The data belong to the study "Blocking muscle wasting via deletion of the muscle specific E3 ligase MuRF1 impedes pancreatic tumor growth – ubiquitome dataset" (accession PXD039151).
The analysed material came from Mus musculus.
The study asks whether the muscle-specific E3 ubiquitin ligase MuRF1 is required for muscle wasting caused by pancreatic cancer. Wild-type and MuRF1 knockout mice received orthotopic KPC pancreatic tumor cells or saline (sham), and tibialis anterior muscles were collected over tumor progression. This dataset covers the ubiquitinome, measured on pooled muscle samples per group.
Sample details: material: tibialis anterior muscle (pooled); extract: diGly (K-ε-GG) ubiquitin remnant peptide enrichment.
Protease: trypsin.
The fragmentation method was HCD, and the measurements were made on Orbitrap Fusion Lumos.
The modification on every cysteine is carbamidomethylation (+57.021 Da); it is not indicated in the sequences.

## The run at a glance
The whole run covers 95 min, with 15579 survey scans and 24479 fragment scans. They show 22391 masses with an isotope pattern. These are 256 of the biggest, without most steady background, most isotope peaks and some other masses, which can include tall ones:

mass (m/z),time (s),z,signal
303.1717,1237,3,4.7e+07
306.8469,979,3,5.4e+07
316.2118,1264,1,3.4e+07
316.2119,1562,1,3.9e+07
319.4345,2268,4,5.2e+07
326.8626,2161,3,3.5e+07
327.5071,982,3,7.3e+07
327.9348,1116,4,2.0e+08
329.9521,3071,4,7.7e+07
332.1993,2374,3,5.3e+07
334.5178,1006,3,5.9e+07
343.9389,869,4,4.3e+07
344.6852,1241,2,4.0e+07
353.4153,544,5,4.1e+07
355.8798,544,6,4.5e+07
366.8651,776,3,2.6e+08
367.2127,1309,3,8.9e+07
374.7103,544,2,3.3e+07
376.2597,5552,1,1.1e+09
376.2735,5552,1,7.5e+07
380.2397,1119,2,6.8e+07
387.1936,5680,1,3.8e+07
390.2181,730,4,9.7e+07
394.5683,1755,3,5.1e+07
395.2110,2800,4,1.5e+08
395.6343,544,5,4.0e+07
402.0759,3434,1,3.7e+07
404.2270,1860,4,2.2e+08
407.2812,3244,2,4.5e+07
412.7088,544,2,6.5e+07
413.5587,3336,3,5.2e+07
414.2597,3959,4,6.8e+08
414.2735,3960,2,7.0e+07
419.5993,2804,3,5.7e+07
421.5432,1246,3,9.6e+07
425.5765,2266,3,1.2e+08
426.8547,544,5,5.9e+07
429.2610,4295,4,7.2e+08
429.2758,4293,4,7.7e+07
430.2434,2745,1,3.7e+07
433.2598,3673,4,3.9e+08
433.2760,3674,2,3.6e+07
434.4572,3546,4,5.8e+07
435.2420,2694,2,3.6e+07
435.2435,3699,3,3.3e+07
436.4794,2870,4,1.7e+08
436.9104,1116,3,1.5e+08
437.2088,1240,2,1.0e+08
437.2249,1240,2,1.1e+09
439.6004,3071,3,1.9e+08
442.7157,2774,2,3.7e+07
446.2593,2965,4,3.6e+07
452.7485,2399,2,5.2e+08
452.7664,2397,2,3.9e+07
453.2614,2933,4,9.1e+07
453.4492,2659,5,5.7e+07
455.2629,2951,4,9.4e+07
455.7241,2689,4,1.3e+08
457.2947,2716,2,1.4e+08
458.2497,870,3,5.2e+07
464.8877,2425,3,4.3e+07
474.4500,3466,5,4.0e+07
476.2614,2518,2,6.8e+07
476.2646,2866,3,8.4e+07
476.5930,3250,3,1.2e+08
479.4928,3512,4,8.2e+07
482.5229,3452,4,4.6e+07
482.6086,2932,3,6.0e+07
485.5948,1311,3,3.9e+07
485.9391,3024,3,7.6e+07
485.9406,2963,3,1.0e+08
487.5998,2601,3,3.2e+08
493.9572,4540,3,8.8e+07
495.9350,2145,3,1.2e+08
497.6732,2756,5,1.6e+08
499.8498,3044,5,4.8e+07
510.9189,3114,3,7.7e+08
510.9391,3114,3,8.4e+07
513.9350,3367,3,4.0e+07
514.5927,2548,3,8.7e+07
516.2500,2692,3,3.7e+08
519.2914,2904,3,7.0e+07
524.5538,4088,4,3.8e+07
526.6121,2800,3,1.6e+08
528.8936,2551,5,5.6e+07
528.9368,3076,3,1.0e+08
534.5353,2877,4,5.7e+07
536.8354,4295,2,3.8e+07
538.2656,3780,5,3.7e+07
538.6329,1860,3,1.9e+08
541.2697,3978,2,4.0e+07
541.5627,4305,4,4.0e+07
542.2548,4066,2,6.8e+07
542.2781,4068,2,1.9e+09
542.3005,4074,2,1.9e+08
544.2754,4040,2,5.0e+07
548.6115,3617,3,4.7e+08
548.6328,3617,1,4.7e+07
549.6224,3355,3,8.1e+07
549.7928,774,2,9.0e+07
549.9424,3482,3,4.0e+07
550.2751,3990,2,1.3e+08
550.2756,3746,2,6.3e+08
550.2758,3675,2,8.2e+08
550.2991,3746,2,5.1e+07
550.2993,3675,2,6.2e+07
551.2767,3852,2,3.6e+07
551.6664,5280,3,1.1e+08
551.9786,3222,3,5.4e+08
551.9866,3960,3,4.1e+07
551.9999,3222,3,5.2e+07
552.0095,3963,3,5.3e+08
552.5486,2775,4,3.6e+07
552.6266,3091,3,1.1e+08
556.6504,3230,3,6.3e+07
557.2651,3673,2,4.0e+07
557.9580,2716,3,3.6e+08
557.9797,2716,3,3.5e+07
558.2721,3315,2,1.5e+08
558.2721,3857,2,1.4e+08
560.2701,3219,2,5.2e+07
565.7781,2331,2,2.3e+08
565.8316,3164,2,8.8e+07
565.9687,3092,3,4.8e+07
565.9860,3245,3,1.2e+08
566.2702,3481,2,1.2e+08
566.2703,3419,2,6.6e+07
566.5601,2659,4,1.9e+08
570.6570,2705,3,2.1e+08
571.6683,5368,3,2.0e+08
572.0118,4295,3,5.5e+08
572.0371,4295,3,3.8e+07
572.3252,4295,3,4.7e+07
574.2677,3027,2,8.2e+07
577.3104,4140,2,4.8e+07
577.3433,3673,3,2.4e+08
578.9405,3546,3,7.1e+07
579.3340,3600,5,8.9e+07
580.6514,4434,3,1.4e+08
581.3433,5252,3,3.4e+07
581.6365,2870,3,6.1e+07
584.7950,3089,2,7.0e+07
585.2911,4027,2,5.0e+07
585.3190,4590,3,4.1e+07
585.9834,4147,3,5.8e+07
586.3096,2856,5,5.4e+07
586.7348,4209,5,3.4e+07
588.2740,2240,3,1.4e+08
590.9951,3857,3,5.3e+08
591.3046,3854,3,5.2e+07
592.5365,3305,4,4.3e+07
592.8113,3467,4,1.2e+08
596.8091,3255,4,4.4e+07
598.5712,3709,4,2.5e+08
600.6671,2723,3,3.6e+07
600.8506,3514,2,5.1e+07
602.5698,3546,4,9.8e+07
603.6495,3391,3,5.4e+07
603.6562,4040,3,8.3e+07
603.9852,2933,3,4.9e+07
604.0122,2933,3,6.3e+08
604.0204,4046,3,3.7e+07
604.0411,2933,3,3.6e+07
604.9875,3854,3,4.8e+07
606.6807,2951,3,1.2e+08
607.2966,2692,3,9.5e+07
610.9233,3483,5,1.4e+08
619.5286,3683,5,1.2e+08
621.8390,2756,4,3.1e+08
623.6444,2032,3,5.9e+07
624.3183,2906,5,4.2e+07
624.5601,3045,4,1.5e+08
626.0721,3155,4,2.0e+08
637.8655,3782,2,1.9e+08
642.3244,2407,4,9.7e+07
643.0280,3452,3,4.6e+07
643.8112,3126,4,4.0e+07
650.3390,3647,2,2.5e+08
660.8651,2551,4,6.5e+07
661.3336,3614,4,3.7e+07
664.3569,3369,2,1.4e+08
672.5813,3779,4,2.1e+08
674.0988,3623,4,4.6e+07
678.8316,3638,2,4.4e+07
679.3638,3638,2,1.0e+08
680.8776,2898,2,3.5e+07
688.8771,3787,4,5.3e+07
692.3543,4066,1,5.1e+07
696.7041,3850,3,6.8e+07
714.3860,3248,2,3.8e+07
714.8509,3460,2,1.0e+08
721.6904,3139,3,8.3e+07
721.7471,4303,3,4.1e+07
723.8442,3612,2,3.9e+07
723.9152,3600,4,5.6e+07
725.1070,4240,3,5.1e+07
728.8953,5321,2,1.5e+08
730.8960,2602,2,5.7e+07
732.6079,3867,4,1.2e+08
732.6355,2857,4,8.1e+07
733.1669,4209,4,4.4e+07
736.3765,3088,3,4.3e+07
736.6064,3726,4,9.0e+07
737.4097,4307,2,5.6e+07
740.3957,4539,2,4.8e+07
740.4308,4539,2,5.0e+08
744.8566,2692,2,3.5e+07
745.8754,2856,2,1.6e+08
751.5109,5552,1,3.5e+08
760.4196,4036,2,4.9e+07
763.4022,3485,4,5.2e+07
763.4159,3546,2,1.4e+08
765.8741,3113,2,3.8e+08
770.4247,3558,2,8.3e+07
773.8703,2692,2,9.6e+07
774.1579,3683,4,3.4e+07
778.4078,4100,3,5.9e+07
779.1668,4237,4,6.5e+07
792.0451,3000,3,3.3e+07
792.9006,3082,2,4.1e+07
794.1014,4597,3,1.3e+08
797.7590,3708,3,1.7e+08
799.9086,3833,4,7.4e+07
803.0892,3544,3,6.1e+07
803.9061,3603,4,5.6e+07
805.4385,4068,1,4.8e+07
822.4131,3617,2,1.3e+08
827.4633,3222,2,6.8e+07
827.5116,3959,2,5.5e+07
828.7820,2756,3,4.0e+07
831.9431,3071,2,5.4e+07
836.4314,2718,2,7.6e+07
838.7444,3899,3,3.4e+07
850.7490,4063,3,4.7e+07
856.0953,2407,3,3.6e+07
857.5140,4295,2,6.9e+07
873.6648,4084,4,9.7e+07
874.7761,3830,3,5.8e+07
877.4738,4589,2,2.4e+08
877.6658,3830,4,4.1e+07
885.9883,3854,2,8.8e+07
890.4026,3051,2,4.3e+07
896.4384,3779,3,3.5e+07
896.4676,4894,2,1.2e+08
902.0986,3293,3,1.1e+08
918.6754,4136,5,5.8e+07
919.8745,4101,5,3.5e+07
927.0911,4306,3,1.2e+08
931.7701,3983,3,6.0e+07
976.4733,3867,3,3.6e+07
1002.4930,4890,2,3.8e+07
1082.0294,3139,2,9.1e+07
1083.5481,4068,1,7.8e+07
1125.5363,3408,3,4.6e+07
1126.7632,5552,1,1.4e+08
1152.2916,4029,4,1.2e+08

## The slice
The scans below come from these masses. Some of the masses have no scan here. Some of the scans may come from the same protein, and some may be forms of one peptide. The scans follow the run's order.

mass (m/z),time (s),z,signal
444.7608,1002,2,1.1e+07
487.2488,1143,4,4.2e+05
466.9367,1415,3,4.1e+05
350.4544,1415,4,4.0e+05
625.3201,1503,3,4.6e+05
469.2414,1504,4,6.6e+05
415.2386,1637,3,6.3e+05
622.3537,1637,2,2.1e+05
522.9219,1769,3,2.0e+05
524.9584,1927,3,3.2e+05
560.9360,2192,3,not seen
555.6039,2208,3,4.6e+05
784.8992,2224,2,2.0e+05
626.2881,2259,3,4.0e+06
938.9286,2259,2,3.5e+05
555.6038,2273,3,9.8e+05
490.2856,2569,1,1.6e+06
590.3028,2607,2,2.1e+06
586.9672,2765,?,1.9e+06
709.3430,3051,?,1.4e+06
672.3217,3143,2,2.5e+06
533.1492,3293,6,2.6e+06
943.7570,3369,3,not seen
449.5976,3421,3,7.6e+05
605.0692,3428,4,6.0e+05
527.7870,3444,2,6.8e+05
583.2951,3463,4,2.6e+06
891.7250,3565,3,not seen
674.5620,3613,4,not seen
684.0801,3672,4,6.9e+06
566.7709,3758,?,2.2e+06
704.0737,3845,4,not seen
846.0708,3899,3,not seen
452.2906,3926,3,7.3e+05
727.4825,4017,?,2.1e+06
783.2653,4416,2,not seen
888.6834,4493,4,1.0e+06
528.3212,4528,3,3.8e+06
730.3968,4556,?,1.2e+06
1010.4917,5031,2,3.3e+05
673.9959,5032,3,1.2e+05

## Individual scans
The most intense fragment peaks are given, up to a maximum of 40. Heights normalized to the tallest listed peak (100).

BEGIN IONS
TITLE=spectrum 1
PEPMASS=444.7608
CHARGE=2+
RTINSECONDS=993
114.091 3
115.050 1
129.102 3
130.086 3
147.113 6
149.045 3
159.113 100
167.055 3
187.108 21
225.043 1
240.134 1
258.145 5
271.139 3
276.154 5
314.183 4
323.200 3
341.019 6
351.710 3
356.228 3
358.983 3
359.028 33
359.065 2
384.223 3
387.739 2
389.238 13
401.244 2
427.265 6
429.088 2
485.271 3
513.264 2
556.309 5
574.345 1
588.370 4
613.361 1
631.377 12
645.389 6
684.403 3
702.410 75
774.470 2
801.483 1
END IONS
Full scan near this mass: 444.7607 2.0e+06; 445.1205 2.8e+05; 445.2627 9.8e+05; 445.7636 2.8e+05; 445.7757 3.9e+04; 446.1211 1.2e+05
Likeliest peptide: SVAK(gg)LEK
Conf.: secure, 99%
Peak labels: [(129.102, "y1-18"), (130.086, "y1-17"), (147.113, "y1"), (159.113, "a2"), (187.108, "b2"), (240.134, "b3-18"), (258.145, "b3"), (276.154, "y2"), (314.183, "int AK(gg)"), (351.710, "y5^2"), (356.228, "int K(gg)L"), (389.238, "y3"), (401.244, "y6^2"), (427.265, "int AK(gg)L"), (485.271, "int K(gg)LE"), (556.309, "int AK(gg)LE"), (613.361, "b5"), (631.377, "y4"), (684.403, "y5-18"), (702.410, "y5"), (801.483, "y6")]

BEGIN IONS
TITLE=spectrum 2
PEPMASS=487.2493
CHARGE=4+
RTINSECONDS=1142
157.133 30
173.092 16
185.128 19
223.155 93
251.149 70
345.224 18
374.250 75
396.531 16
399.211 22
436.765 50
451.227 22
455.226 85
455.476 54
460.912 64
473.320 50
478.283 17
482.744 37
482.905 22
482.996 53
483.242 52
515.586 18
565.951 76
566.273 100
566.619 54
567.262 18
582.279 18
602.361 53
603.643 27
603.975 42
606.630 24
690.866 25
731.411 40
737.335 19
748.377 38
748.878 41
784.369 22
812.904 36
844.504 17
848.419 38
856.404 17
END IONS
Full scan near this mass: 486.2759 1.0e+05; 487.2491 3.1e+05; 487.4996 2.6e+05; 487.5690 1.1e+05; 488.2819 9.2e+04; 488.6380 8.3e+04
Likeliest peptide: HIAEDSDRKYEEVARK
Conf.: secure, 99%
Peak labels: [(157.133, "int IA-28"), (185.128, "int IA"), (223.155, "a2"), (251.149, "b2"), (374.250, "y3"), (451.227, "b4"), (460.912, "y11^3"), (473.320, "y4"), (482.744, "precursor-18^4"), (482.996, "precursor-17^4"), (483.242, "precursor-17^4 M+1"), (565.951, "y14^3"), (602.361, "y5"), (603.643, "y15^3"), (603.975, "y15^3 M+1"), (690.866, "y11^2"), (731.411, "y6"), (737.335, "b12^2"), (748.377, "y12^2"), (748.878, "y12^2 M+1"), (812.904, "y13^2"), (848.419, "y14^2")]

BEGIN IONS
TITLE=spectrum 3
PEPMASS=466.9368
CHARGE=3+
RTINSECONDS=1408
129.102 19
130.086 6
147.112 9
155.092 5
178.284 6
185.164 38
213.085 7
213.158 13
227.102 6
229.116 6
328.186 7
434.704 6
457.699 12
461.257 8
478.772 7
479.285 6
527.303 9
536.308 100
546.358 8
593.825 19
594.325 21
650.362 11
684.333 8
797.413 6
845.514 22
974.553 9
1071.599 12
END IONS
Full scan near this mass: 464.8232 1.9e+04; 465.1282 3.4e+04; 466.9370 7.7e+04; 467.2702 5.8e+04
Likeliest peptide: VLDPEGK(gg)GTIKK
Conf.: probable, 95%
Peak labels: [(129.102, "y1-18"), (130.086, "y1-17"), (147.112, "y1"), (185.164, "a2"), (213.085, "int DP"), (213.158, "b2"), (227.102, "int PE"), (229.116, "int LD"), (328.186, "b3"), (461.257, "precursor-17^3"), (478.772, "y8-18^2"), (527.303, "y9-18^2"), (536.308, "y9^2"), (546.358, "y5"), (593.825, "y10^2"), (594.325, "y10^2 M+1"), (650.362, "y11^2"), (845.514, "y7"), (974.553, "y8"), (1071.599, "y9")]

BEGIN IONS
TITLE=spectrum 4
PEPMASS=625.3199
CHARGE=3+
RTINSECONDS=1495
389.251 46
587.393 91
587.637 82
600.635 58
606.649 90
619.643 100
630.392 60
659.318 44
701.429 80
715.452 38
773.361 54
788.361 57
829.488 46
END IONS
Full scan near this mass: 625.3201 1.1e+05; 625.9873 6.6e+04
Likeliest peptide: CKQLEEEQQALQK(gg)K
Conf.: probable, 90%
Peak labels: [(389.251, "y2"), (619.643, "precursor-17^3"), (630.392, "y4"), (659.318, "b5"), (701.429, "y5"), (788.361, "b6"), (829.488, "y6")]

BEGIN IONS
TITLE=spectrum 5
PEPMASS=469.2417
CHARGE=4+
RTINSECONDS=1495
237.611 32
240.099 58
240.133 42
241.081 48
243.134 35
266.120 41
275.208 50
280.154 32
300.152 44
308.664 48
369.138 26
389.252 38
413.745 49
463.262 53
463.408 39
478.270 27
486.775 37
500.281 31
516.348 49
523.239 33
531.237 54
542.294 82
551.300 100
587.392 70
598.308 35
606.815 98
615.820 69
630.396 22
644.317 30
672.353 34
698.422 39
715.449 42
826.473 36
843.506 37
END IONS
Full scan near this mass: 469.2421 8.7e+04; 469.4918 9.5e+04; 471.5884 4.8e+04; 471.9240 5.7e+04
Likeliest peptide: CK(gg)QLEEEQQALQKK
Conf.: secure, 99%
Peak labels: [(243.134, "int LE"), (266.120, "b3^2"), (275.208, "y2"), (413.745, "y7-17^2"), (478.270, "y8-17^2"), (486.775, "y8^2"), (516.348, "y4"), (531.237, "b3"), (542.294, "y9-18^2"), (551.300, "y9^2"), (587.392, "y5"), (606.815, "y10-18^2"), (615.820, "y10^2"), (644.317, "b4"), (672.353, "y11^2"), (698.422, "y6-17"), (715.449, "y6"), (826.473, "y7-17"), (843.506, "y7")]

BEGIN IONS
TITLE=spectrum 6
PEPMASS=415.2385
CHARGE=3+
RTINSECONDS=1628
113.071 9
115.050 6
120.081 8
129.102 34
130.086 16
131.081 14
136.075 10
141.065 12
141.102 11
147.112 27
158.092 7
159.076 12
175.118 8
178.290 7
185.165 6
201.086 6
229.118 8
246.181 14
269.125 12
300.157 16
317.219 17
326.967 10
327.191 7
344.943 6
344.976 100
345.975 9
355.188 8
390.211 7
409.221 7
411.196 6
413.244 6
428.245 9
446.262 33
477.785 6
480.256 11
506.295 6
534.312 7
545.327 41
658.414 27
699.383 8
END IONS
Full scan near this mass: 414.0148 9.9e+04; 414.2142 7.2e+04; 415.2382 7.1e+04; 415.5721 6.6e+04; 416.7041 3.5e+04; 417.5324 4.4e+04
Likeliest peptide: GTQGK(gg)IVEAVK
Conf.: secure, 99%
Peak labels: [(129.102, "y1-18"), (130.086, "y1-17"), (131.081, "a2"), (141.065, "b2-18"), (147.112, "y1"), (159.076, "b2"), (201.086, "int EA"), (229.118, "int VE"), (246.181, "y2"), (269.125, "b3-18"), (300.157, "int VEA"), (317.219, "y3"), (428.245, "y4-18"), (446.262, "y4"), (534.312, "y9-18^2"), (545.327, "y5"), (658.414, "y6"), (699.383, "b6")]

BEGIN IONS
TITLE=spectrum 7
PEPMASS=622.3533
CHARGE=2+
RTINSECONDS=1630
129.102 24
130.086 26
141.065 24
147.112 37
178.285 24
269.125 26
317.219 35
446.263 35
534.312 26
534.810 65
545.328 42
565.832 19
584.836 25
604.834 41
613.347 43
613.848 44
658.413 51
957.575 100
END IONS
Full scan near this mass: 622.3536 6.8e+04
The same neutral mass as scan 6, at another charge and at about the same time. Recurring here: scan 6's y1, y3, y4, y5 and y6.
Likeliest peptide: GTQGK(gg)IVEAVK
Conf.: secure, 99%
Peak labels: [(129.102, "y1-18"), (130.086, "y1-17"), (141.065, "b2-18"), (147.112, "y1"), (269.125, "b3-18"), (317.219, "y3"), (446.263, "y4"), (534.312, "y9-18^2"), (534.810, "y9-17^2"), (545.328, "y5"), (584.836, "y10-18^2"), (613.347, "precursor-18^2"), (613.848, "precursor-17^2"), (658.413, "y6"), (957.575, "y8")]

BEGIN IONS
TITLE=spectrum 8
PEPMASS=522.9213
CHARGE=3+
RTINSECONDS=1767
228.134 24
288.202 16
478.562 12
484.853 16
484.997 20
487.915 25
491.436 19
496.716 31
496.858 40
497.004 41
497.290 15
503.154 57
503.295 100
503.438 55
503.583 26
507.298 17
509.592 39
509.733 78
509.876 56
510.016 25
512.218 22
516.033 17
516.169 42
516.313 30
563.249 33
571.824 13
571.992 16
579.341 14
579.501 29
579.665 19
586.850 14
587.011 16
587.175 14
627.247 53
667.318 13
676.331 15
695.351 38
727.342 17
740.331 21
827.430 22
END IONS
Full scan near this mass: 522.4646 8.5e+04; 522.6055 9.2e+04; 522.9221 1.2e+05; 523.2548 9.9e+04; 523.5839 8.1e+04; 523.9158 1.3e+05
Likeliest peptide: LNVKNEELDAM(ox)M(ox)K
Conf.: probable, 90%
Peak labels: [(228.134, "b2"), (512.218, "y4"), (563.249, "y5-64"), (627.247, "y5"), (676.331, "y6-64"), (727.342, "y12^2"), (740.331, "y6"), (827.430, "b7")]

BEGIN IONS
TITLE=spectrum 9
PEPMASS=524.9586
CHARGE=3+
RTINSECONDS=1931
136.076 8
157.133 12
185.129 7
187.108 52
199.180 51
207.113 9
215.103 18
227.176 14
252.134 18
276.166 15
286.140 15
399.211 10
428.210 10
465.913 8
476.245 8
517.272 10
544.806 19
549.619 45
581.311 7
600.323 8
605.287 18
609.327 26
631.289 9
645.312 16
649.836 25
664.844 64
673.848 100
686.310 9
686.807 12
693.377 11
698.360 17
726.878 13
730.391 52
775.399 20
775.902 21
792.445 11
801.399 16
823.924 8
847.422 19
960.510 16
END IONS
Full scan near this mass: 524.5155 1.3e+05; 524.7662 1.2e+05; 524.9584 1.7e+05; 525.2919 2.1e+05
Likeliest peptide: LLEEKLK(gg)EAETR
Conf.: secure, 99%
Peak labels: [(199.180, "a2"), (227.176, "b2"), (276.166, "y2"), (476.245, "y4"), (544.806, "y8^2"), (600.323, "y9-18^2"), (605.287, "y5"), (609.327, "y9^2"), (664.844, "y10-18^2"), (673.848, "y10^2"), (730.391, "y11^2"), (847.422, "y6"), (960.510, "y7")]

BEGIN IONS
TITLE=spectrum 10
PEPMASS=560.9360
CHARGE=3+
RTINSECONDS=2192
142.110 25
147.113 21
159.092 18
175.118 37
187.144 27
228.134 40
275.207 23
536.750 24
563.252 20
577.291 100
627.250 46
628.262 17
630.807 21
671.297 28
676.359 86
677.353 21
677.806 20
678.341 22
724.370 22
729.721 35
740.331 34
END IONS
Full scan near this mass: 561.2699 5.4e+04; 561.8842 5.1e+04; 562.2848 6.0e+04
Compared with scan 8, the neutral mass is about 114.04 Da heavier. Recurring here: scan 8's b2, y5 and y6.
Likeliest peptide: LNVK(gg)NEELDAM(ox)M(ox)K
Conf.: probable, 90%
Peak labels: [(147.113, "y1"), (228.134, "b2"), (563.252, "y5-64"), (627.250, "y5"), (677.806, "y10^2"), (740.331, "y6")]

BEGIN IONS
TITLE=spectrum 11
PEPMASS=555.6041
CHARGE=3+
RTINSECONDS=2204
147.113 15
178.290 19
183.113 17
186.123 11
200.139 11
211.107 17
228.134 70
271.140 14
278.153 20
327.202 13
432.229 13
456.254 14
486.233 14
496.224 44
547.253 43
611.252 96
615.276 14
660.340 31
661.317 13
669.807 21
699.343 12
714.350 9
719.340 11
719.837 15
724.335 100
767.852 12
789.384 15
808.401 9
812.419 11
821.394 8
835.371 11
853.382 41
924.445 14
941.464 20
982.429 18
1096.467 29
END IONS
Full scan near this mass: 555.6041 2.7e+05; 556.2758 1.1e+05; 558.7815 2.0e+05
Against scan 10, the neutral mass is about 16.00 Da lighter. The peaks in common include scan 10's b2 and y1. Moved by the same mass, divided by the ion's charge: that scan's y5 to 611.252, y6 to 724.335, y10^2 to 669.807.
Likeliest peptide: LNVK(gg)NEELDAM(ox)MK
Conf.: probable, 95%
Lower-ranked matches: LNVK(gg)NEELDAMM(ox)K, outside chance, 5%
Peak labels for the first candidate: [(147.113, "y1"), (200.139, "a2"), (211.107, "b2-17"), (228.134, "b2"), (278.153, "y2"), (327.202, "b3"), (432.229, "y4-64"), (456.254, "int NVK(gg)"), (486.233, "int K(gg)NE"), (496.224, "y4"), (547.253, "y5-64"), (611.252, "y5"), (615.276, "int K(gg)NEE"), (660.340, "y6-64"), (669.807, "y10^2"), (719.340, "y11^2"), (719.837, "y11^2 M+1"), (724.335, "y6"), (767.852, "y12-17^2"), (789.384, "y7-64"), (812.419, "b6"), (835.371, "y7-18"), (853.382, "y7"), (924.445, "b7-17"), (941.464, "b7"), (982.429, "y8"), (1096.467, "y9")]

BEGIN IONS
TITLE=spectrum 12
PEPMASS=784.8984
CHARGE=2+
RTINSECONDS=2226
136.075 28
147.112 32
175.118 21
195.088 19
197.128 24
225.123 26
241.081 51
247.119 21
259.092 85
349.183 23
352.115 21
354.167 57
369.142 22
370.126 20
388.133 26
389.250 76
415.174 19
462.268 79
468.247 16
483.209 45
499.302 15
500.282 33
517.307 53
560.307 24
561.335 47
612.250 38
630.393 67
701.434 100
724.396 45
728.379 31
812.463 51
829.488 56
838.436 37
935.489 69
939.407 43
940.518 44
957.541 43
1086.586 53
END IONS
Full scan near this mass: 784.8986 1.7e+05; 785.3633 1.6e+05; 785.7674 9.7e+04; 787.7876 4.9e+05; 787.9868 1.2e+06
Against scan 4, the neutral mass is about 305.16 Da lighter. Shared peaks include that scan's y2, y4, y5 and y6. Moved by the same mass: scan 4's b5 to 354.167 (b3 here), b6 to 483.209 (b4 here).
Likeliest peptide: (pyro)-QLEEEQQALQK(gg)K
Conf.: secure, 98%
Peak labels: [(147.112, "y1"), (197.128, "a2"), (225.123, "b2"), (241.081, "int EE-18"), (259.092, "int EE"), (354.167, "b3"), (370.126, "int EEE-18"), (388.133, "int EEE"), (389.250, "y2"), (483.209, "b4"), (500.282, "y3-17"), (517.307, "y3"), (612.250, "b5"), (630.393, "y4"), (701.434, "y5"), (812.463, "y6-17"), (829.488, "y6"), (939.407, "b8"), (940.518, "y7-17"), (957.541, "y7"), (1086.586, "y8")]

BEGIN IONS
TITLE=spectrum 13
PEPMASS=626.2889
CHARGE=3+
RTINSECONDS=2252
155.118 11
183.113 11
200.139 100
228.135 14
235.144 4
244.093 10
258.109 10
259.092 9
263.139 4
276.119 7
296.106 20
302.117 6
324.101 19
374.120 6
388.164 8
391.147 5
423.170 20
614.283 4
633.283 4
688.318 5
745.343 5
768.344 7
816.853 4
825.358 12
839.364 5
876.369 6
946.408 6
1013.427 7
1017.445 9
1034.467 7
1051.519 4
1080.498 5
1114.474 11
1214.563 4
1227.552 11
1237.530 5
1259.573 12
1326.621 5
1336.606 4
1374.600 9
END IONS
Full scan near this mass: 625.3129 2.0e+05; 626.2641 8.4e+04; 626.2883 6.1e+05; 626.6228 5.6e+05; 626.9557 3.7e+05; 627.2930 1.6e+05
Likeliest peptide: NICYVITHGDAK(gg)DQE
Conf.: secure, 99%
Peak labels: [(200.139, "a2"), (228.135, "b2"), (235.144, "int YV-28"), (244.093, "int DQ"), (258.109, "y2-18"), (259.092, "y2-17"), (263.139, "int YV"), (276.119, "y2"), (296.106, "int CY-28"), (324.101, "int CY"), (374.120, "y3-17"), (388.164, "b3"), (391.147, "y3"), (423.170, "int CYV"), (614.283, "y10^2"), (633.283, "y4"), (745.343, "y12^2"), (816.853, "y13-17^2"), (825.358, "y13^2"), (876.369, "y7"), (1013.427, "y8"), (1114.474, "y9"), (1227.552, "y10"), (1326.621, "y11")]

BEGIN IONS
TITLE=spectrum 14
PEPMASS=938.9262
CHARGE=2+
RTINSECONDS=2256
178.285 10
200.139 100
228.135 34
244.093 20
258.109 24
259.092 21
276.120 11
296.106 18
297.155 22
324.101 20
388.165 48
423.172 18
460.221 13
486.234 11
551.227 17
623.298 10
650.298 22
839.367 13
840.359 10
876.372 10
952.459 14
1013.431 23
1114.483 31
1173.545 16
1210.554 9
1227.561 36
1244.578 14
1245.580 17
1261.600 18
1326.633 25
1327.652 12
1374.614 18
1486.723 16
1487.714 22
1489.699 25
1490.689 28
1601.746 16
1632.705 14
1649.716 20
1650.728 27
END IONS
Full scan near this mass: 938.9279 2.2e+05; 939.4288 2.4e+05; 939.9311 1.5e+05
Same neutral mass as scan 13, at another charge and at about the same time. The peaks in common include that scan's b2, b3, y2, y7, y8, y9, y10 and y11.
Likeliest peptide: NICYVITHGDAK(gg)DQE
Conf.: secure, 99%
Peak labels: [(200.139, "a2"), (228.135, "b2"), (244.093, "int DQ"), (258.109, "y2-18"), (259.092, "y2-17"), (276.120, "y2"), (296.106, "int CY-28"), (324.101, "int CY"), (388.165, "b3"), (423.172, "int CYV"), (486.234, "int K(gg)DQ"), (551.227, "b4"), (650.298, "b5"), (876.372, "y7"), (1013.431, "y8"), (1114.483, "y9"), (1173.545, "b10"), (1227.561, "y10"), (1244.578, "b11"), (1245.580, "b11 M+1"), (1326.633, "y11"), (1486.723, "b12"), (1487.714, "b12 M+1"), (1489.699, "y12"), (1601.746, "b13"), (1632.705, "y13-17"), (1649.716, "y13"), (1650.728, "y13 M+1")]

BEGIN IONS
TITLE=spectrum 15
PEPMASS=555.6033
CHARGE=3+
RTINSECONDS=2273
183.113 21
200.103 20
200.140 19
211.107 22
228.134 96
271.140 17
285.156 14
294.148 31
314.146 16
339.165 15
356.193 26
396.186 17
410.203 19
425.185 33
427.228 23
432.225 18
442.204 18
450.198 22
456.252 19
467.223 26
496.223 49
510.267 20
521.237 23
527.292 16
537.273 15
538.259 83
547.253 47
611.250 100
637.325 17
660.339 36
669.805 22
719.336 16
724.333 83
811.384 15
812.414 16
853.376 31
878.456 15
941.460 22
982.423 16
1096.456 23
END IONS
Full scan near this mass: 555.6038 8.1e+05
Same precursor as scan 11. A modification may sit on another residue here, which would move the fragments between the two sites. Shared peaks include scan 11's y4, y5, y6, y7, y8, y9, y10^2 and y11^2.
Likeliest peptide: LNVK(gg)NEELDAMM(ox)K
Conf.: probable, 90%
Lower-ranked matches: LNVK(gg)NEELDAM(ox)MK, outside chance, 10%
Peak labels for the first candidate: [(200.140, "a2"), (211.107, "b2-17"), (228.134, "b2"), (294.148, "y2"), (425.185, "y3"), (432.225, "y4-64"), (456.252, "int NVK(gg)"), (496.223, "y4"), (547.253, "y5-64"), (611.250, "y5"), (660.339, "y6-64"), (669.805, "y10^2"), (719.336, "y11^2"), (724.333, "y6"), (812.414, "b6"), (853.376, "y7"), (941.460, "b7"), (982.423, "y8"), (1096.456, "y9")]

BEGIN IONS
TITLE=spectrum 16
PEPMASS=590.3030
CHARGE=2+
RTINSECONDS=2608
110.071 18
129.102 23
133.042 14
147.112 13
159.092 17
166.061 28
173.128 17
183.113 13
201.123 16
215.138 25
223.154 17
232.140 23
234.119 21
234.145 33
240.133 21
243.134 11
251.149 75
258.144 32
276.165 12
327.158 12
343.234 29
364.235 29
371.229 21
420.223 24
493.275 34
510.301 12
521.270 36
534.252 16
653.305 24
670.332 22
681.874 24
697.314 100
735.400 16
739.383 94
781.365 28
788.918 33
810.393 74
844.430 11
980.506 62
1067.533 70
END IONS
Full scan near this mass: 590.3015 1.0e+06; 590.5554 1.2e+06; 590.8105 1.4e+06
Likeliest peptide: no reliable match
Several fragments fit a peptide of similar m/z: IHLECQVDEDRKVTITWSK (4+, m/z 590.05): y1 147.112, y2 234.145, b2 251.149, b3 364.235, y3 420.223, b4 493.275, y4 521.270, b5 653.305, y6 735.400, b6 781.365

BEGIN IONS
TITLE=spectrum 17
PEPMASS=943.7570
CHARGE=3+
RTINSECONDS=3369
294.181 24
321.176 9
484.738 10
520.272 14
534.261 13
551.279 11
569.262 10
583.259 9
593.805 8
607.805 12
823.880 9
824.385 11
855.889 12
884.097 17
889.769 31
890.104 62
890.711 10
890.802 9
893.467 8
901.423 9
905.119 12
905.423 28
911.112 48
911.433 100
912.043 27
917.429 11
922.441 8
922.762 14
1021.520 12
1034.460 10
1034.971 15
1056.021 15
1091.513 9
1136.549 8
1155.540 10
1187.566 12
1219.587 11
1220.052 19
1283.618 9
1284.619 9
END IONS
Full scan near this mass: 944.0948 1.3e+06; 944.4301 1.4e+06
Likeliest peptide: RRAGAEGSS(ph)NVFSM(ox)FDQTQIQEFK
Conf.: uncertain, 50%
Lower-ranked matches: RRAGAEGS(ph)SNVFSM(ox)FDQTQIQEFK, outside chance, 35%
Peak labels for the first candidate: [(294.181, "y2"), (321.176, "b6^2"), (484.738, "b10-98^2"), (534.261, "y4-17"), (551.279, "y4"), (583.259, "b11^2"), (607.805, "b12-98^2"), (823.880, "y13-18^2"), (824.385, "y13-18^2 M+1"), (855.889, "b16-98^2"), (893.467, "y7"), (1021.520, "y8"), (1034.460, "b19-98^2"), (1136.549, "y9"), (1283.618, "y10"), (1284.619, "y10 M+1")]

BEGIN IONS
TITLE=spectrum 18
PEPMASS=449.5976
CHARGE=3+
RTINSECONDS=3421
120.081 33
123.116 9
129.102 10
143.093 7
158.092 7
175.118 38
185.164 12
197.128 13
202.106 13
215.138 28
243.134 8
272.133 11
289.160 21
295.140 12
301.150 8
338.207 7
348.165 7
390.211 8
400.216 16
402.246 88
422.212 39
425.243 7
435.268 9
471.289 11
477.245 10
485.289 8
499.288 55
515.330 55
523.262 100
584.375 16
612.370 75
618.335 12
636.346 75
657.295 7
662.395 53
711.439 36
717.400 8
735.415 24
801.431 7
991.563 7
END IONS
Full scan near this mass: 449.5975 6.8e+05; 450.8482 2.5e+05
Likeliest peptide: ELISK(gg)FLLNR
Conf.: secure, 99%
Peak labels: [(120.081, "imm F"), (158.092, "y1-17"), (175.118, "y1"), (215.138, "a2"), (243.134, "b2"), (272.133, "y2-17"), (289.160, "y2"), (338.207, "b3-18"), (402.246, "y3"), (477.245, "int SK(gg)F"), (515.330, "y4"), (662.395, "y5"), (991.563, "y7")]

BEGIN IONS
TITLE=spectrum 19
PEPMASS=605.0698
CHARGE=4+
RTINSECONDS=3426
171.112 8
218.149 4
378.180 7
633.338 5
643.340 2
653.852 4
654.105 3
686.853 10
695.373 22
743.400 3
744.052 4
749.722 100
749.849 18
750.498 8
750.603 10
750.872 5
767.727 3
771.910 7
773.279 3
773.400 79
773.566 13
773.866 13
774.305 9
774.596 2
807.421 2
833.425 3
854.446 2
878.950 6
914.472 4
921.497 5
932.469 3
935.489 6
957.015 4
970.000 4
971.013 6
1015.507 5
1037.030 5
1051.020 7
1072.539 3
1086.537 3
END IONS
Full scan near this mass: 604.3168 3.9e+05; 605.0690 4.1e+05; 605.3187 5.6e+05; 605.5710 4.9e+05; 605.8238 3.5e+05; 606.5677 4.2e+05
Likeliest peptide: VAYWRQAGLSYIRFSQICAK
Conf.: secure, 99%
Peak labels: [(171.112, "b2"), (218.149, "y2"), (378.180, "y3"), (633.338, "y16^3"), (643.340, "y10^2"), (686.853, "y11^2"), (695.373, "y17^3"), (743.400, "y12^2"), (749.722, "y18^3"), (771.910, "y13^2"), (773.400, "y19^3"), (807.421, "y14^2"), (914.472, "b8-18"), (932.469, "b8")]

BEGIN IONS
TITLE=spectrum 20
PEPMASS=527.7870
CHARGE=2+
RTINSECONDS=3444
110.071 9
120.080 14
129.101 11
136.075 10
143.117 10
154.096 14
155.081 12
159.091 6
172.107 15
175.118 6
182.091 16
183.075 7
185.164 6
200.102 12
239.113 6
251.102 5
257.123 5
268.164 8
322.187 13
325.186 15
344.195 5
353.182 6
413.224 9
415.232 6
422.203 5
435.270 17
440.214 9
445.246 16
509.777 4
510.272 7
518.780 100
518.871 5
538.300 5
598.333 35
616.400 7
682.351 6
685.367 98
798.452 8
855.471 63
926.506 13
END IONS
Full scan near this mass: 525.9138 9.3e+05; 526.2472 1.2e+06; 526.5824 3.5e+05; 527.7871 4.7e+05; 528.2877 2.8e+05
Likeliest peptide: QAGLSYIRF
Conf.: secure, 99%
Peak labels: [(120.080, "imm F"), (136.075, "imm Y"), (172.107, "a2"), (182.091, "b2-18"), (183.075, "b2-17"), (200.102, "b2"), (239.113, "b3-18"), (251.102, "int SY"), (257.123, "b3"), (322.187, "y2"), (353.182, "b4-17"), (435.270, "y3"), (440.214, "b5-17"), (445.246, "b8^2"), (518.780, "precursor-18^2"), (598.333, "y4"), (685.367, "y5"), (798.452, "y6"), (855.471, "y7"), (926.506, "y8")]

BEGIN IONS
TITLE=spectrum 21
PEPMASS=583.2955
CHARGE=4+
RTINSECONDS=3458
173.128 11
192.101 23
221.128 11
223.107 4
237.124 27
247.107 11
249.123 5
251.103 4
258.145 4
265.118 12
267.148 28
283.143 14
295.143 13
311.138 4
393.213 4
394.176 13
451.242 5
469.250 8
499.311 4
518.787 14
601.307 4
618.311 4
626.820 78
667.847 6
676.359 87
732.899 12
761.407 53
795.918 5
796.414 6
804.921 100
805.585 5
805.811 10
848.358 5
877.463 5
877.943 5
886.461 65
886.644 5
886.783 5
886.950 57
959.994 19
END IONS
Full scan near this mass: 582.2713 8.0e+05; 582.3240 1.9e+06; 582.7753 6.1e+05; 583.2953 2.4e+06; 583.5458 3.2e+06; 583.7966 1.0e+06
Likeliest peptide: YTFFYSGIVSEVHATERPAR
Conf.: secure, 99%
Peak labels: [(221.128, "int TF-28"), (223.107, "int YS-28"), (237.124, "a2"), (247.107, "b2-18"), (249.123, "int TF"), (251.103, "int YS"), (258.145, "int SGI"), (265.118, "b2"), (267.148, "int FF-28"), (283.143, "int FY-28"), (295.143, "int FF"), (311.138, "int FY"), (394.176, "b3-18"), (451.242, "y12^3"), (469.250, "y8^2"), (499.311, "y4"), (518.787, "y9^2"), (618.311, "y11-17^2"), (626.820, "y11^2"), (667.847, "y12-17^2"), (676.359, "y12^2"), (732.899, "y13^2"), (761.407, "y14^2"), (795.918, "y15-18^2"), (796.414, "y15-17^2"), (804.921, "y15^2"), (848.358, "b7-18"), (877.463, "y16-18^2"), (877.943, "y16-17^2"), (886.461, "y16^2"), (959.994, "y17^2")]

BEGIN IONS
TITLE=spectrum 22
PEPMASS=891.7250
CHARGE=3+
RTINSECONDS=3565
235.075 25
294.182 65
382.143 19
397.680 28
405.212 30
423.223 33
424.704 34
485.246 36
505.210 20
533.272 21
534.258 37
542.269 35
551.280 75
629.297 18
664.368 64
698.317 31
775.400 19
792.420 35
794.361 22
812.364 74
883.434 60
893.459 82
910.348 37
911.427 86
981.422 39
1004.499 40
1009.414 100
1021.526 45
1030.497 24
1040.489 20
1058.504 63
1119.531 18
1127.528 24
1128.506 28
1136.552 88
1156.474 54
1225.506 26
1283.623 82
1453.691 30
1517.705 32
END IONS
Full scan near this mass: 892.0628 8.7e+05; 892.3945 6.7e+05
Likeliest peptide: RAGAEGSS(ph)NVFSM(ox)FDQTQIQEFK
Conf.: probable, 85%
Lower-ranked matches: RAGAEGS(ph)SNVFSM(ox)FDQTQIQEFK, outside chance, 15%
Peak labels for the first candidate: [(235.075, "int SM(ox)"), (294.182, "y2"), (382.143, "int FSM(ox)"), (405.212, "y3-18"), (423.223, "y3"), (485.246, "b5"), (505.210, "b10^2"), (533.272, "y4-18"), (534.258, "y4-17"), (542.269, "b6"), (551.280, "y4"), (629.297, "b7"), (664.368, "y5"), (698.317, "b8-98"), (775.400, "y6-17"), (792.420, "y6"), (812.364, "b9-98"), (893.459, "y7"), (910.348, "b9"), (911.427, "b10-98"), (1004.499, "y8-17"), (1009.414, "b10"), (1021.526, "y8"), (1058.504, "b11-98"), (1119.531, "y9-17"), (1136.552, "y9"), (1156.474, "b11"), (1225.506, "b12-18"), (1283.623, "y10"), (1453.691, "y12-64"), (1517.705, "y12")]

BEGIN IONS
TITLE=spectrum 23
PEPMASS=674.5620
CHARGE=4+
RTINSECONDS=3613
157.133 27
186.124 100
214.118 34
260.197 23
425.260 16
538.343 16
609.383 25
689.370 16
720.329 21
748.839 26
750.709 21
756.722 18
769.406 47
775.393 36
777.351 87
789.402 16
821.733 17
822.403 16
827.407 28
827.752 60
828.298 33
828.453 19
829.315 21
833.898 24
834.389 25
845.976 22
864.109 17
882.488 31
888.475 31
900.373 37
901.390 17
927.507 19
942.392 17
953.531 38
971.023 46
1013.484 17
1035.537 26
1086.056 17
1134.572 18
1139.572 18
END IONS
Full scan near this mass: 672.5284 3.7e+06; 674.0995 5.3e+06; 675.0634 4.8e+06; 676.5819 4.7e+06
Likeliest peptide: not identified

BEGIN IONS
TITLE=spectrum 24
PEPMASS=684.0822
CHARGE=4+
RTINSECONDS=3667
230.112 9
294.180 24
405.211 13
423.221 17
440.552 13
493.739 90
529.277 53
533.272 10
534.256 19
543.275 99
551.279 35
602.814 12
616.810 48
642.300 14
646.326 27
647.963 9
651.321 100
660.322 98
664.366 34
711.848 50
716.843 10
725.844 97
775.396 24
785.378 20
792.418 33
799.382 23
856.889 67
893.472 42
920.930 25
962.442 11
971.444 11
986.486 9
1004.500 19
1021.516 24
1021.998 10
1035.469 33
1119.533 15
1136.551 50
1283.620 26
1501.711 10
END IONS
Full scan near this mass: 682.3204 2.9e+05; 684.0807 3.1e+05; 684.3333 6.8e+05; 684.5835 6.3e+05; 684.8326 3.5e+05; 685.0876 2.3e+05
Against scan 22, the neutral mass is about 60.15 Da heavier. The peaks in common include that scan's y3, y4, y5, y6, y7, y8, y9 and y10.
Likeliest peptide: RRAGAEGSSNVFSMFDQTQIQEFK
Conf.: secure, 99%
Peak labels: [(230.112, "int QT"), (294.180, "y2"), (405.211, "y3-18"), (423.221, "y3"), (440.552, "b13^3"), (493.739, "b10^2"), (533.272, "y4-18"), (534.256, "y4-17"), (543.275, "b11^2"), (551.279, "y4"), (616.810, "b12^2"), (647.963, "b18^3"), (651.321, "b13-18^2"), (660.322, "b13^2"), (664.366, "y5"), (716.843, "b14-18^2"), (725.844, "b14^2"), (775.396, "y6-17"), (792.418, "y6"), (799.382, "b15^2"), (856.889, "b16^2"), (893.472, "y7"), (920.930, "b17^2"), (962.442, "b18-18^2"), (971.444, "b18^2"), (986.486, "b10"), (1004.500, "y8-17"), (1021.516, "y8"), (1035.469, "b19^2"), (1119.533, "y9-17"), (1136.551, "y9"), (1283.620, "y10"), (1501.711, "y12")]

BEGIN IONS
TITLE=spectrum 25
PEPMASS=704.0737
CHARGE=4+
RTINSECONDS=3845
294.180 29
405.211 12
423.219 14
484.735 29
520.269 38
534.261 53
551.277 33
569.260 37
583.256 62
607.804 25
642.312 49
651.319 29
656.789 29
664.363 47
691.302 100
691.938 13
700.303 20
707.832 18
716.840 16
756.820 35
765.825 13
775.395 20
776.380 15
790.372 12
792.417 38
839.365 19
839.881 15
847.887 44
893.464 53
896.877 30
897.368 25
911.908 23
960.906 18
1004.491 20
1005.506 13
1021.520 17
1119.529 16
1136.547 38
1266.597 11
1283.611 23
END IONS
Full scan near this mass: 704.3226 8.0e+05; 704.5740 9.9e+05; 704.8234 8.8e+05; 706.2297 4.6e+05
Compared with scan 24, this peptide measures about 79.97 Da heavier. Shared peaks include that scan's y3, y4, y5, y6, y7, y8, y9 and y10. Shifted by that mass, divided by the ion's charge: that scan's b11^2 to 583.256, b12^2 to 656.789, b13^2 to 700.303, b14^2 to 765.825, b15^2 to 839.365.
Likeliest peptide: RRAGAEGSS(ph)NVFSMFDQTQIQEFK
Conf.: uncertain, 50%
Lower-ranked matches: RRAGAEGS(ph)SNVFSMFDQTQIQEFK, uncertain, 45%
Peak labels for the first candidate: [(294.180, "y2"), (405.211, "y3-18"), (423.219, "y3"), (484.735, "b10-98^2"), (534.261, "y4-17"), (551.277, "y4"), (583.256, "b11^2"), (607.804, "b12-98^2"), (642.312, "y10^2"), (651.319, "b13-98^2"), (656.789, "b12^2"), (664.363, "y5"), (691.302, "b13-18^2"), (700.303, "b13^2"), (707.832, "y11^2"), (716.840, "b14-98^2"), (756.820, "b14-18^2"), (765.825, "b14^2"), (775.395, "y6-17"), (790.372, "b15-98^2"), (792.417, "y6"), (839.365, "b15^2"), (847.887, "b16-98^2"), (893.464, "y7"), (896.877, "b16^2"), (911.908, "b17-98^2"), (960.906, "b17^2"), (1004.491, "y8-17"), (1021.520, "y8"), (1119.529, "y9-17"), (1136.547, "y9"), (1266.597, "y10-17"), (1283.611, "y10")]

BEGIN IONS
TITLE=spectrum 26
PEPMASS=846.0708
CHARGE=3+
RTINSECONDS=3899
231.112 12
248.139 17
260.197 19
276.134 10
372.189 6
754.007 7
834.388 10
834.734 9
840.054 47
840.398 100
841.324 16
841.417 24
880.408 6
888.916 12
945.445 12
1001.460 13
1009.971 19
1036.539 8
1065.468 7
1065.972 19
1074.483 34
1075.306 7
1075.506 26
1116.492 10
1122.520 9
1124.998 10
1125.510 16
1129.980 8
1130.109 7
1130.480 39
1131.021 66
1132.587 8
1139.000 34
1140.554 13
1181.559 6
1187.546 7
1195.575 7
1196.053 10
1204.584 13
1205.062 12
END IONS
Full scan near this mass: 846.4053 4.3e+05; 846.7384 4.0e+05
Likeliest peptide: QFLEELLTTQCDRFSQEEIK with a sodium ion in place of a proton (+21.982 Da) (unlocalised)
Conf.: uncertain, 40%
Peak labels: [(248.139, "a2"), (260.197, "y2"), (276.134, "b2"), (372.189, "b3-17"), (840.054, "precursor-18^3"), (840.398, "precursor-17^3"), (880.408, "y14-17^2"), (888.916, "y14^2"), (945.445, "y15^2"), (1001.460, "b16-17^2"), (1009.971, "b16^2"), (1036.539, "y8"), (1065.468, "b17-18^2"), (1065.972, "b17-17^2"), (1074.483, "b17^2"), (1122.520, "y18-17^2"), (1130.480, "b18-17^2"), (1131.021, "y18^2"), (1139.000, "b18^2"), (1195.575, "y19-18^2"), (1196.053, "y19-17^2"), (1204.584, "y19^2")]

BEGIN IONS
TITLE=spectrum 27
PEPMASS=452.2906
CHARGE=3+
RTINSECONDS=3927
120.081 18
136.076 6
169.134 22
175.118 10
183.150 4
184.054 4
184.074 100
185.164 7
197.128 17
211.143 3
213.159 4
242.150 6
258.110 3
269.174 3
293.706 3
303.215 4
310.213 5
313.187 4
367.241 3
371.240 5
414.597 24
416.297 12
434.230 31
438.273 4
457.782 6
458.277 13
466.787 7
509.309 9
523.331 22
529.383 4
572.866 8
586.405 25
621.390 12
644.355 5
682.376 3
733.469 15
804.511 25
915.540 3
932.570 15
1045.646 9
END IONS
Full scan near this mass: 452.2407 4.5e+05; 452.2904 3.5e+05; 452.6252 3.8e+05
Likeliest peptide: IPVIQAFGILKR
Conf.: secure, 99%
Peak labels: [(120.081, "imm F"), (169.134, "int PV-28"), (175.118, "y1"), (183.150, "a2"), (185.164, "int VI-28"), (197.128, "int PV"), (211.143, "b2"), (213.159, "int VI"), (242.150, "int IQ"), (293.706, "y5^2"), (303.215, "y2"), (310.213, "b3"), (313.187, "int IQA"), (367.241, "y6^2"), (414.597, "y11^3"), (416.297, "y3"), (438.273, "int PVIQ"), (458.277, "y8-17^2"), (466.787, "y8^2"), (509.309, "int PVIQA"), (523.331, "y9^2"), (529.383, "y4"), (572.866, "y10^2"), (586.405, "y5"), (621.390, "y11^2"), (733.469, "y6"), (804.511, "y7"), (915.540, "y8-17"), (932.570, "y8"), (1045.646, "y9")]

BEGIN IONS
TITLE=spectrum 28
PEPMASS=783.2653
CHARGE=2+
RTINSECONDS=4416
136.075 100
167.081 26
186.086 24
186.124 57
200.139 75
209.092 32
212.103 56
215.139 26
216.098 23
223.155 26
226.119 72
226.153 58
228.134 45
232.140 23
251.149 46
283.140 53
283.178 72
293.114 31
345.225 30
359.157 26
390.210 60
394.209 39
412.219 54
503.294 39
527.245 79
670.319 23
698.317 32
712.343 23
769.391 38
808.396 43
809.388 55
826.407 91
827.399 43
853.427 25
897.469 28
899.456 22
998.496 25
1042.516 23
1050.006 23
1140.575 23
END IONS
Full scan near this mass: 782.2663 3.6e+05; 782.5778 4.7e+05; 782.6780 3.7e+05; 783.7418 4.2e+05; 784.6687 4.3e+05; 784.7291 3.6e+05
Likeliest peptide: no peptide assigned

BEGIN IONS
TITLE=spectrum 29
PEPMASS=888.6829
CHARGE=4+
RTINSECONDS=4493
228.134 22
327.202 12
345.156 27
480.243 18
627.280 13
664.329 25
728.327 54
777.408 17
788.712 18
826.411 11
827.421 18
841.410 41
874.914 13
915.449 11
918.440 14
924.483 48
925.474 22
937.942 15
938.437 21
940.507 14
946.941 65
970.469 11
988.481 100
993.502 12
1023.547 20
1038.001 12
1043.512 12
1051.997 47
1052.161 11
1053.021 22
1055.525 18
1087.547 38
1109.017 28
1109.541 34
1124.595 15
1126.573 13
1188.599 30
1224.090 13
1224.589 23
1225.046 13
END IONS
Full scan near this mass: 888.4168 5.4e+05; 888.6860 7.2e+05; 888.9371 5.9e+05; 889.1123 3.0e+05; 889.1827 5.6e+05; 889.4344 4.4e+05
Likeliest peptide: LNVKNEELDAMM(diox)KEASGPINFTVFLTM(ox)FGEK
Conf.: uncertain, 55%
Lower-ranked matches: LNVKNEELDAM(diox)MKEASGPINFTVFLTM(ox)FGEK, outside chance, 30%
Peak labels for the first candidate: [(228.134, "b2"), (327.202, "b3"), (480.243, "y4"), (627.280, "y5"), (664.329, "y6-64"), (728.327, "y6"), (777.408, "y7-64"), (788.712, "b21^3"), (827.421, "b7"), (841.410, "y7"), (874.914, "b15^2"), (924.483, "y8-64"), (937.942, "b17-18^2"), (938.437, "b17-18^2 M+1"), (940.507, "b8"), (946.941, "b17^2"), (970.469, "y8-18"), (988.481, "y8"), (1023.547, "y9-64"), (1051.997, "b19^2"), (1055.525, "b9"), (1087.547, "y9"), (1109.017, "b20^2"), (1109.541, "b10-17"), (1124.595, "y10-64"), (1126.573, "b10"), (1188.599, "y10"), (1224.090, "b22-18^2"), (1224.589, "b22-18^2 M+1")]

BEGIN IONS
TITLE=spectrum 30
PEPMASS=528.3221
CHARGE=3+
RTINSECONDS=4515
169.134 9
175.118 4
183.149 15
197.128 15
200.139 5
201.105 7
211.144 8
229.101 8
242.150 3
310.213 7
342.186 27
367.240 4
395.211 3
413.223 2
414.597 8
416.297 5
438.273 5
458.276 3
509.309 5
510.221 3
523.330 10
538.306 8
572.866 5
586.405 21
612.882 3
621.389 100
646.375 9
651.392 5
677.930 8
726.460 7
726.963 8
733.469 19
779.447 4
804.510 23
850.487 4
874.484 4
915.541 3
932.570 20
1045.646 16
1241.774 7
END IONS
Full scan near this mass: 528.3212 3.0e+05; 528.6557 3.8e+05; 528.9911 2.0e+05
Compared with scan 27, this peptide measures about 228.09 Da heavier. Shared peaks include that scan's y6^2, y7, y8, y9, y9^2, y10^2, y11^2 and y11^3. Moved by the same mass: that scan's b3 to 538.306 (b5 here).
Likeliest peptide: MPIPVIQAFGILKR
Conf.: secure, 99%
Peak labels: [(169.134, "int PV-28"), (175.118, "y1"), (183.149, "int PI-28"), (197.128, "int PV"), (200.139, "y3-17^2"), (201.105, "a2"), (211.144, "int PI"), (229.101, "b2"), (242.150, "int IQ"), (310.213, "int IPV"), (342.186, "b3"), (367.240, "y6^2"), (414.597, "y11^3"), (416.297, "y3"), (438.273, "int PVIQ"), (458.276, "y8-17^2"), (509.309, "int PVIQA"), (523.330, "y9^2"), (538.306, "b5"), (572.866, "y10^2"), (586.405, "y5"), (612.882, "y11-17^2"), (621.389, "y11^2"), (651.392, "b6"), (677.930, "y12^2"), (726.460, "y13^2"), (726.963, "y13^2 M+1"), (733.469, "y6"), (779.447, "b7"), (804.510, "y7"), (850.487, "b8"), (915.541, "y8-17"), (932.570, "y8"), (1045.646, "y9"), (1241.774, "y11")]

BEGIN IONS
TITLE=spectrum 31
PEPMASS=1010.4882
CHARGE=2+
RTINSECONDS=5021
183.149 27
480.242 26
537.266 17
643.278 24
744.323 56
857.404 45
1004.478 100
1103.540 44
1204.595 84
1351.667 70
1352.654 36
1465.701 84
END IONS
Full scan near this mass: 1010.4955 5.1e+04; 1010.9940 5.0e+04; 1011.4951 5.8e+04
Likeliest peptide: EASGPINFTVFLTM(diox)FGEK
Conf.: probable, 90%
Peak labels: [(480.242, "y4"), (537.266, "b6-18"), (643.278, "y5"), (744.323, "y6"), (857.404, "y7"), (1004.478, "y8"), (1103.540, "y9"), (1204.595, "y10"), (1351.667, "y11"), (1465.701, "y12")]

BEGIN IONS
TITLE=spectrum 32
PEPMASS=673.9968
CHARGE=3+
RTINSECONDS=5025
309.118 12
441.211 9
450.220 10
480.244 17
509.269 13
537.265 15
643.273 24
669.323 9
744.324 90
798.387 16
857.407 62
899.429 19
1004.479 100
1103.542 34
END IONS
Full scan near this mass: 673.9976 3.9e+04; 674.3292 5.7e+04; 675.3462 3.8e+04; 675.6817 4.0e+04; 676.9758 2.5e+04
Likeliest peptide: EASGPINFTVFLTM(diox)FGEK
Conf.: uncertain, 40%
Peak labels: [(480.244, "y4"), (537.265, "b6-18"), (643.273, "y5"), (669.323, "b7"), (744.324, "y6"), (798.387, "b8-18"), (857.407, "y7"), (899.429, "b9-18"), (1004.479, "y8"), (1103.542, "y9")]

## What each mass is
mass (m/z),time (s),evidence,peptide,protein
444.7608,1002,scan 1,SVAK(gg)LEK,Tpm2 (or a close relative)
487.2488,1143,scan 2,HIAEDSDRKYEEVARK,Tpm2
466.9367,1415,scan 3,VLDPEGK(gg)GTIKK,Myl11
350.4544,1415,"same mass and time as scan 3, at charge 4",VLDPEGK(gg)GTIKK,Myl11
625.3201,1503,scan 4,CKQLEEEQQALQK(gg)K,Tpm2
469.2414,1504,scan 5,CK(gg)QLEEEQQALQKK,Tpm2
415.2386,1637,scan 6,GTQGK(gg)IVEAVK,Serpina1c (or a close relative)
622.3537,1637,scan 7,GTQGK(gg)IVEAVK,Serpina1c (or a close relative)
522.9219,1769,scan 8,LNVKNEELDAM(ox)M(ox)K,Myl11
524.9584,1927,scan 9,LLEEKLK(gg)EAETR,Tpm2
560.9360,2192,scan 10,LNVK(gg)NEELDAM(ox)M(ox)K,Myl11
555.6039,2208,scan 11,LNVK(gg)NEELDAM(ox)MK (site uncertain),Myl11
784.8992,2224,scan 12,(pyro)-QLEEEQQALQK(gg)K,Tpm2
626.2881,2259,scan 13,NICYVITHGDAK(gg)DQE,Myl11
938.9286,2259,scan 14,NICYVITHGDAK(gg)DQE,Myl11
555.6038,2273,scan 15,LNVK(gg)NEELDAMM(ox)K (site uncertain),Myl11
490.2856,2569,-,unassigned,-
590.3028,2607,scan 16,unassigned,-
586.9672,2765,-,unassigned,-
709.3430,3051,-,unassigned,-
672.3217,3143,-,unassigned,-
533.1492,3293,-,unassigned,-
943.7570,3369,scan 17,RRAGAEGSS(ph)NVFSM(ox)FDQTQIQEFK (site uncertain),Myl11
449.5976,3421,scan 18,ELISK(gg)FLLNR,Serpina1c (or a close relative)
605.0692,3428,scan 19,VAYWRQAGLSYIRFSQICAK,Atp5f1e
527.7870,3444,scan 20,QAGLSYIRF,Atp5f1e
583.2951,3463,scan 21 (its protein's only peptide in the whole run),YTFFYSGIVSEVHATERPAR,Cmya5 (rests on one peptide)
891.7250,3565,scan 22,RAGAEGSS(ph)NVFSM(ox)FDQTQIQEFK (site uncertain),Myl11
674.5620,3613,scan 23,unassigned,-
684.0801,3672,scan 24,RRAGAEGSSNVFSMFDQTQIQEFK,Myl11
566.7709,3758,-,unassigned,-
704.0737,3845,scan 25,RRAGAEGSS(ph)NVFSMFDQTQIQEFK (site uncertain),Myl11
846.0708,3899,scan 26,QFLEELLTTQCDRFSQEEIK + a sodium ion in place of a proton (+21.982 Da) (site open) (only a guess),"Myl11, if the peptide is right"
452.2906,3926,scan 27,IPVIQAFGILKR,Fh
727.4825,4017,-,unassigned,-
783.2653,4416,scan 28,unassigned,-
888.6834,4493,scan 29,LNVKNEELDAMM(diox)KEASGPINFTVFLTM(ox)FGEK (site uncertain),Myl11
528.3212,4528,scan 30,MPIPVIQAFGILKR,Fh
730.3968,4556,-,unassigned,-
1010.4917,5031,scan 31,EASGPINFTVFLTM(diox)FGEK,Myl11
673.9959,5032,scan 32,EASGPINFTVFLTM(diox)FGEK (only a guess),"Myl11, if the peptide is right"

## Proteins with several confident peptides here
- Scans 1, 2, 4, 5, 9 and 12: 5 peptides of Tropomyosin beta chain (Tpm2, P58774). These scans cover residues 36-49, 153-168, 227-238 and 245-251 of its 284 residues. 1 of the peptides could also come from a close relative.
- Scans 3, 8, 10, 11, 13, 14, 15, 17, 22, 24, 25, 29 and 31: 7 peptides of Myosin regulatory light chain 11 (Myl11, P97457). These scans cover residues 8-31, 60-90, 106-117 and 155-169 of its 169 residues. Scans 26 and 32 may belong here too.
- Scans 6, 7 and 18: 2 peptides of Alpha-1-antitrypsin 1-3 (Serpina1c, Q00896). These scans cover residues 182-192 and 288-297 of its 412 residues. Each could also come from a close relative.
- Scans 19 and 20: 2 peptides of ATP synthase F(1) complex subunit epsilon, mitochondrial (Atp5f1e, P56382). These scans cover residues 2-21 of its 52 residues.
- Scans 27 and 30: 2 peptides of Fumarate hydratase, mitochondrial (Fh, P97807). These scans cover residues 85-98 of its 507 residues.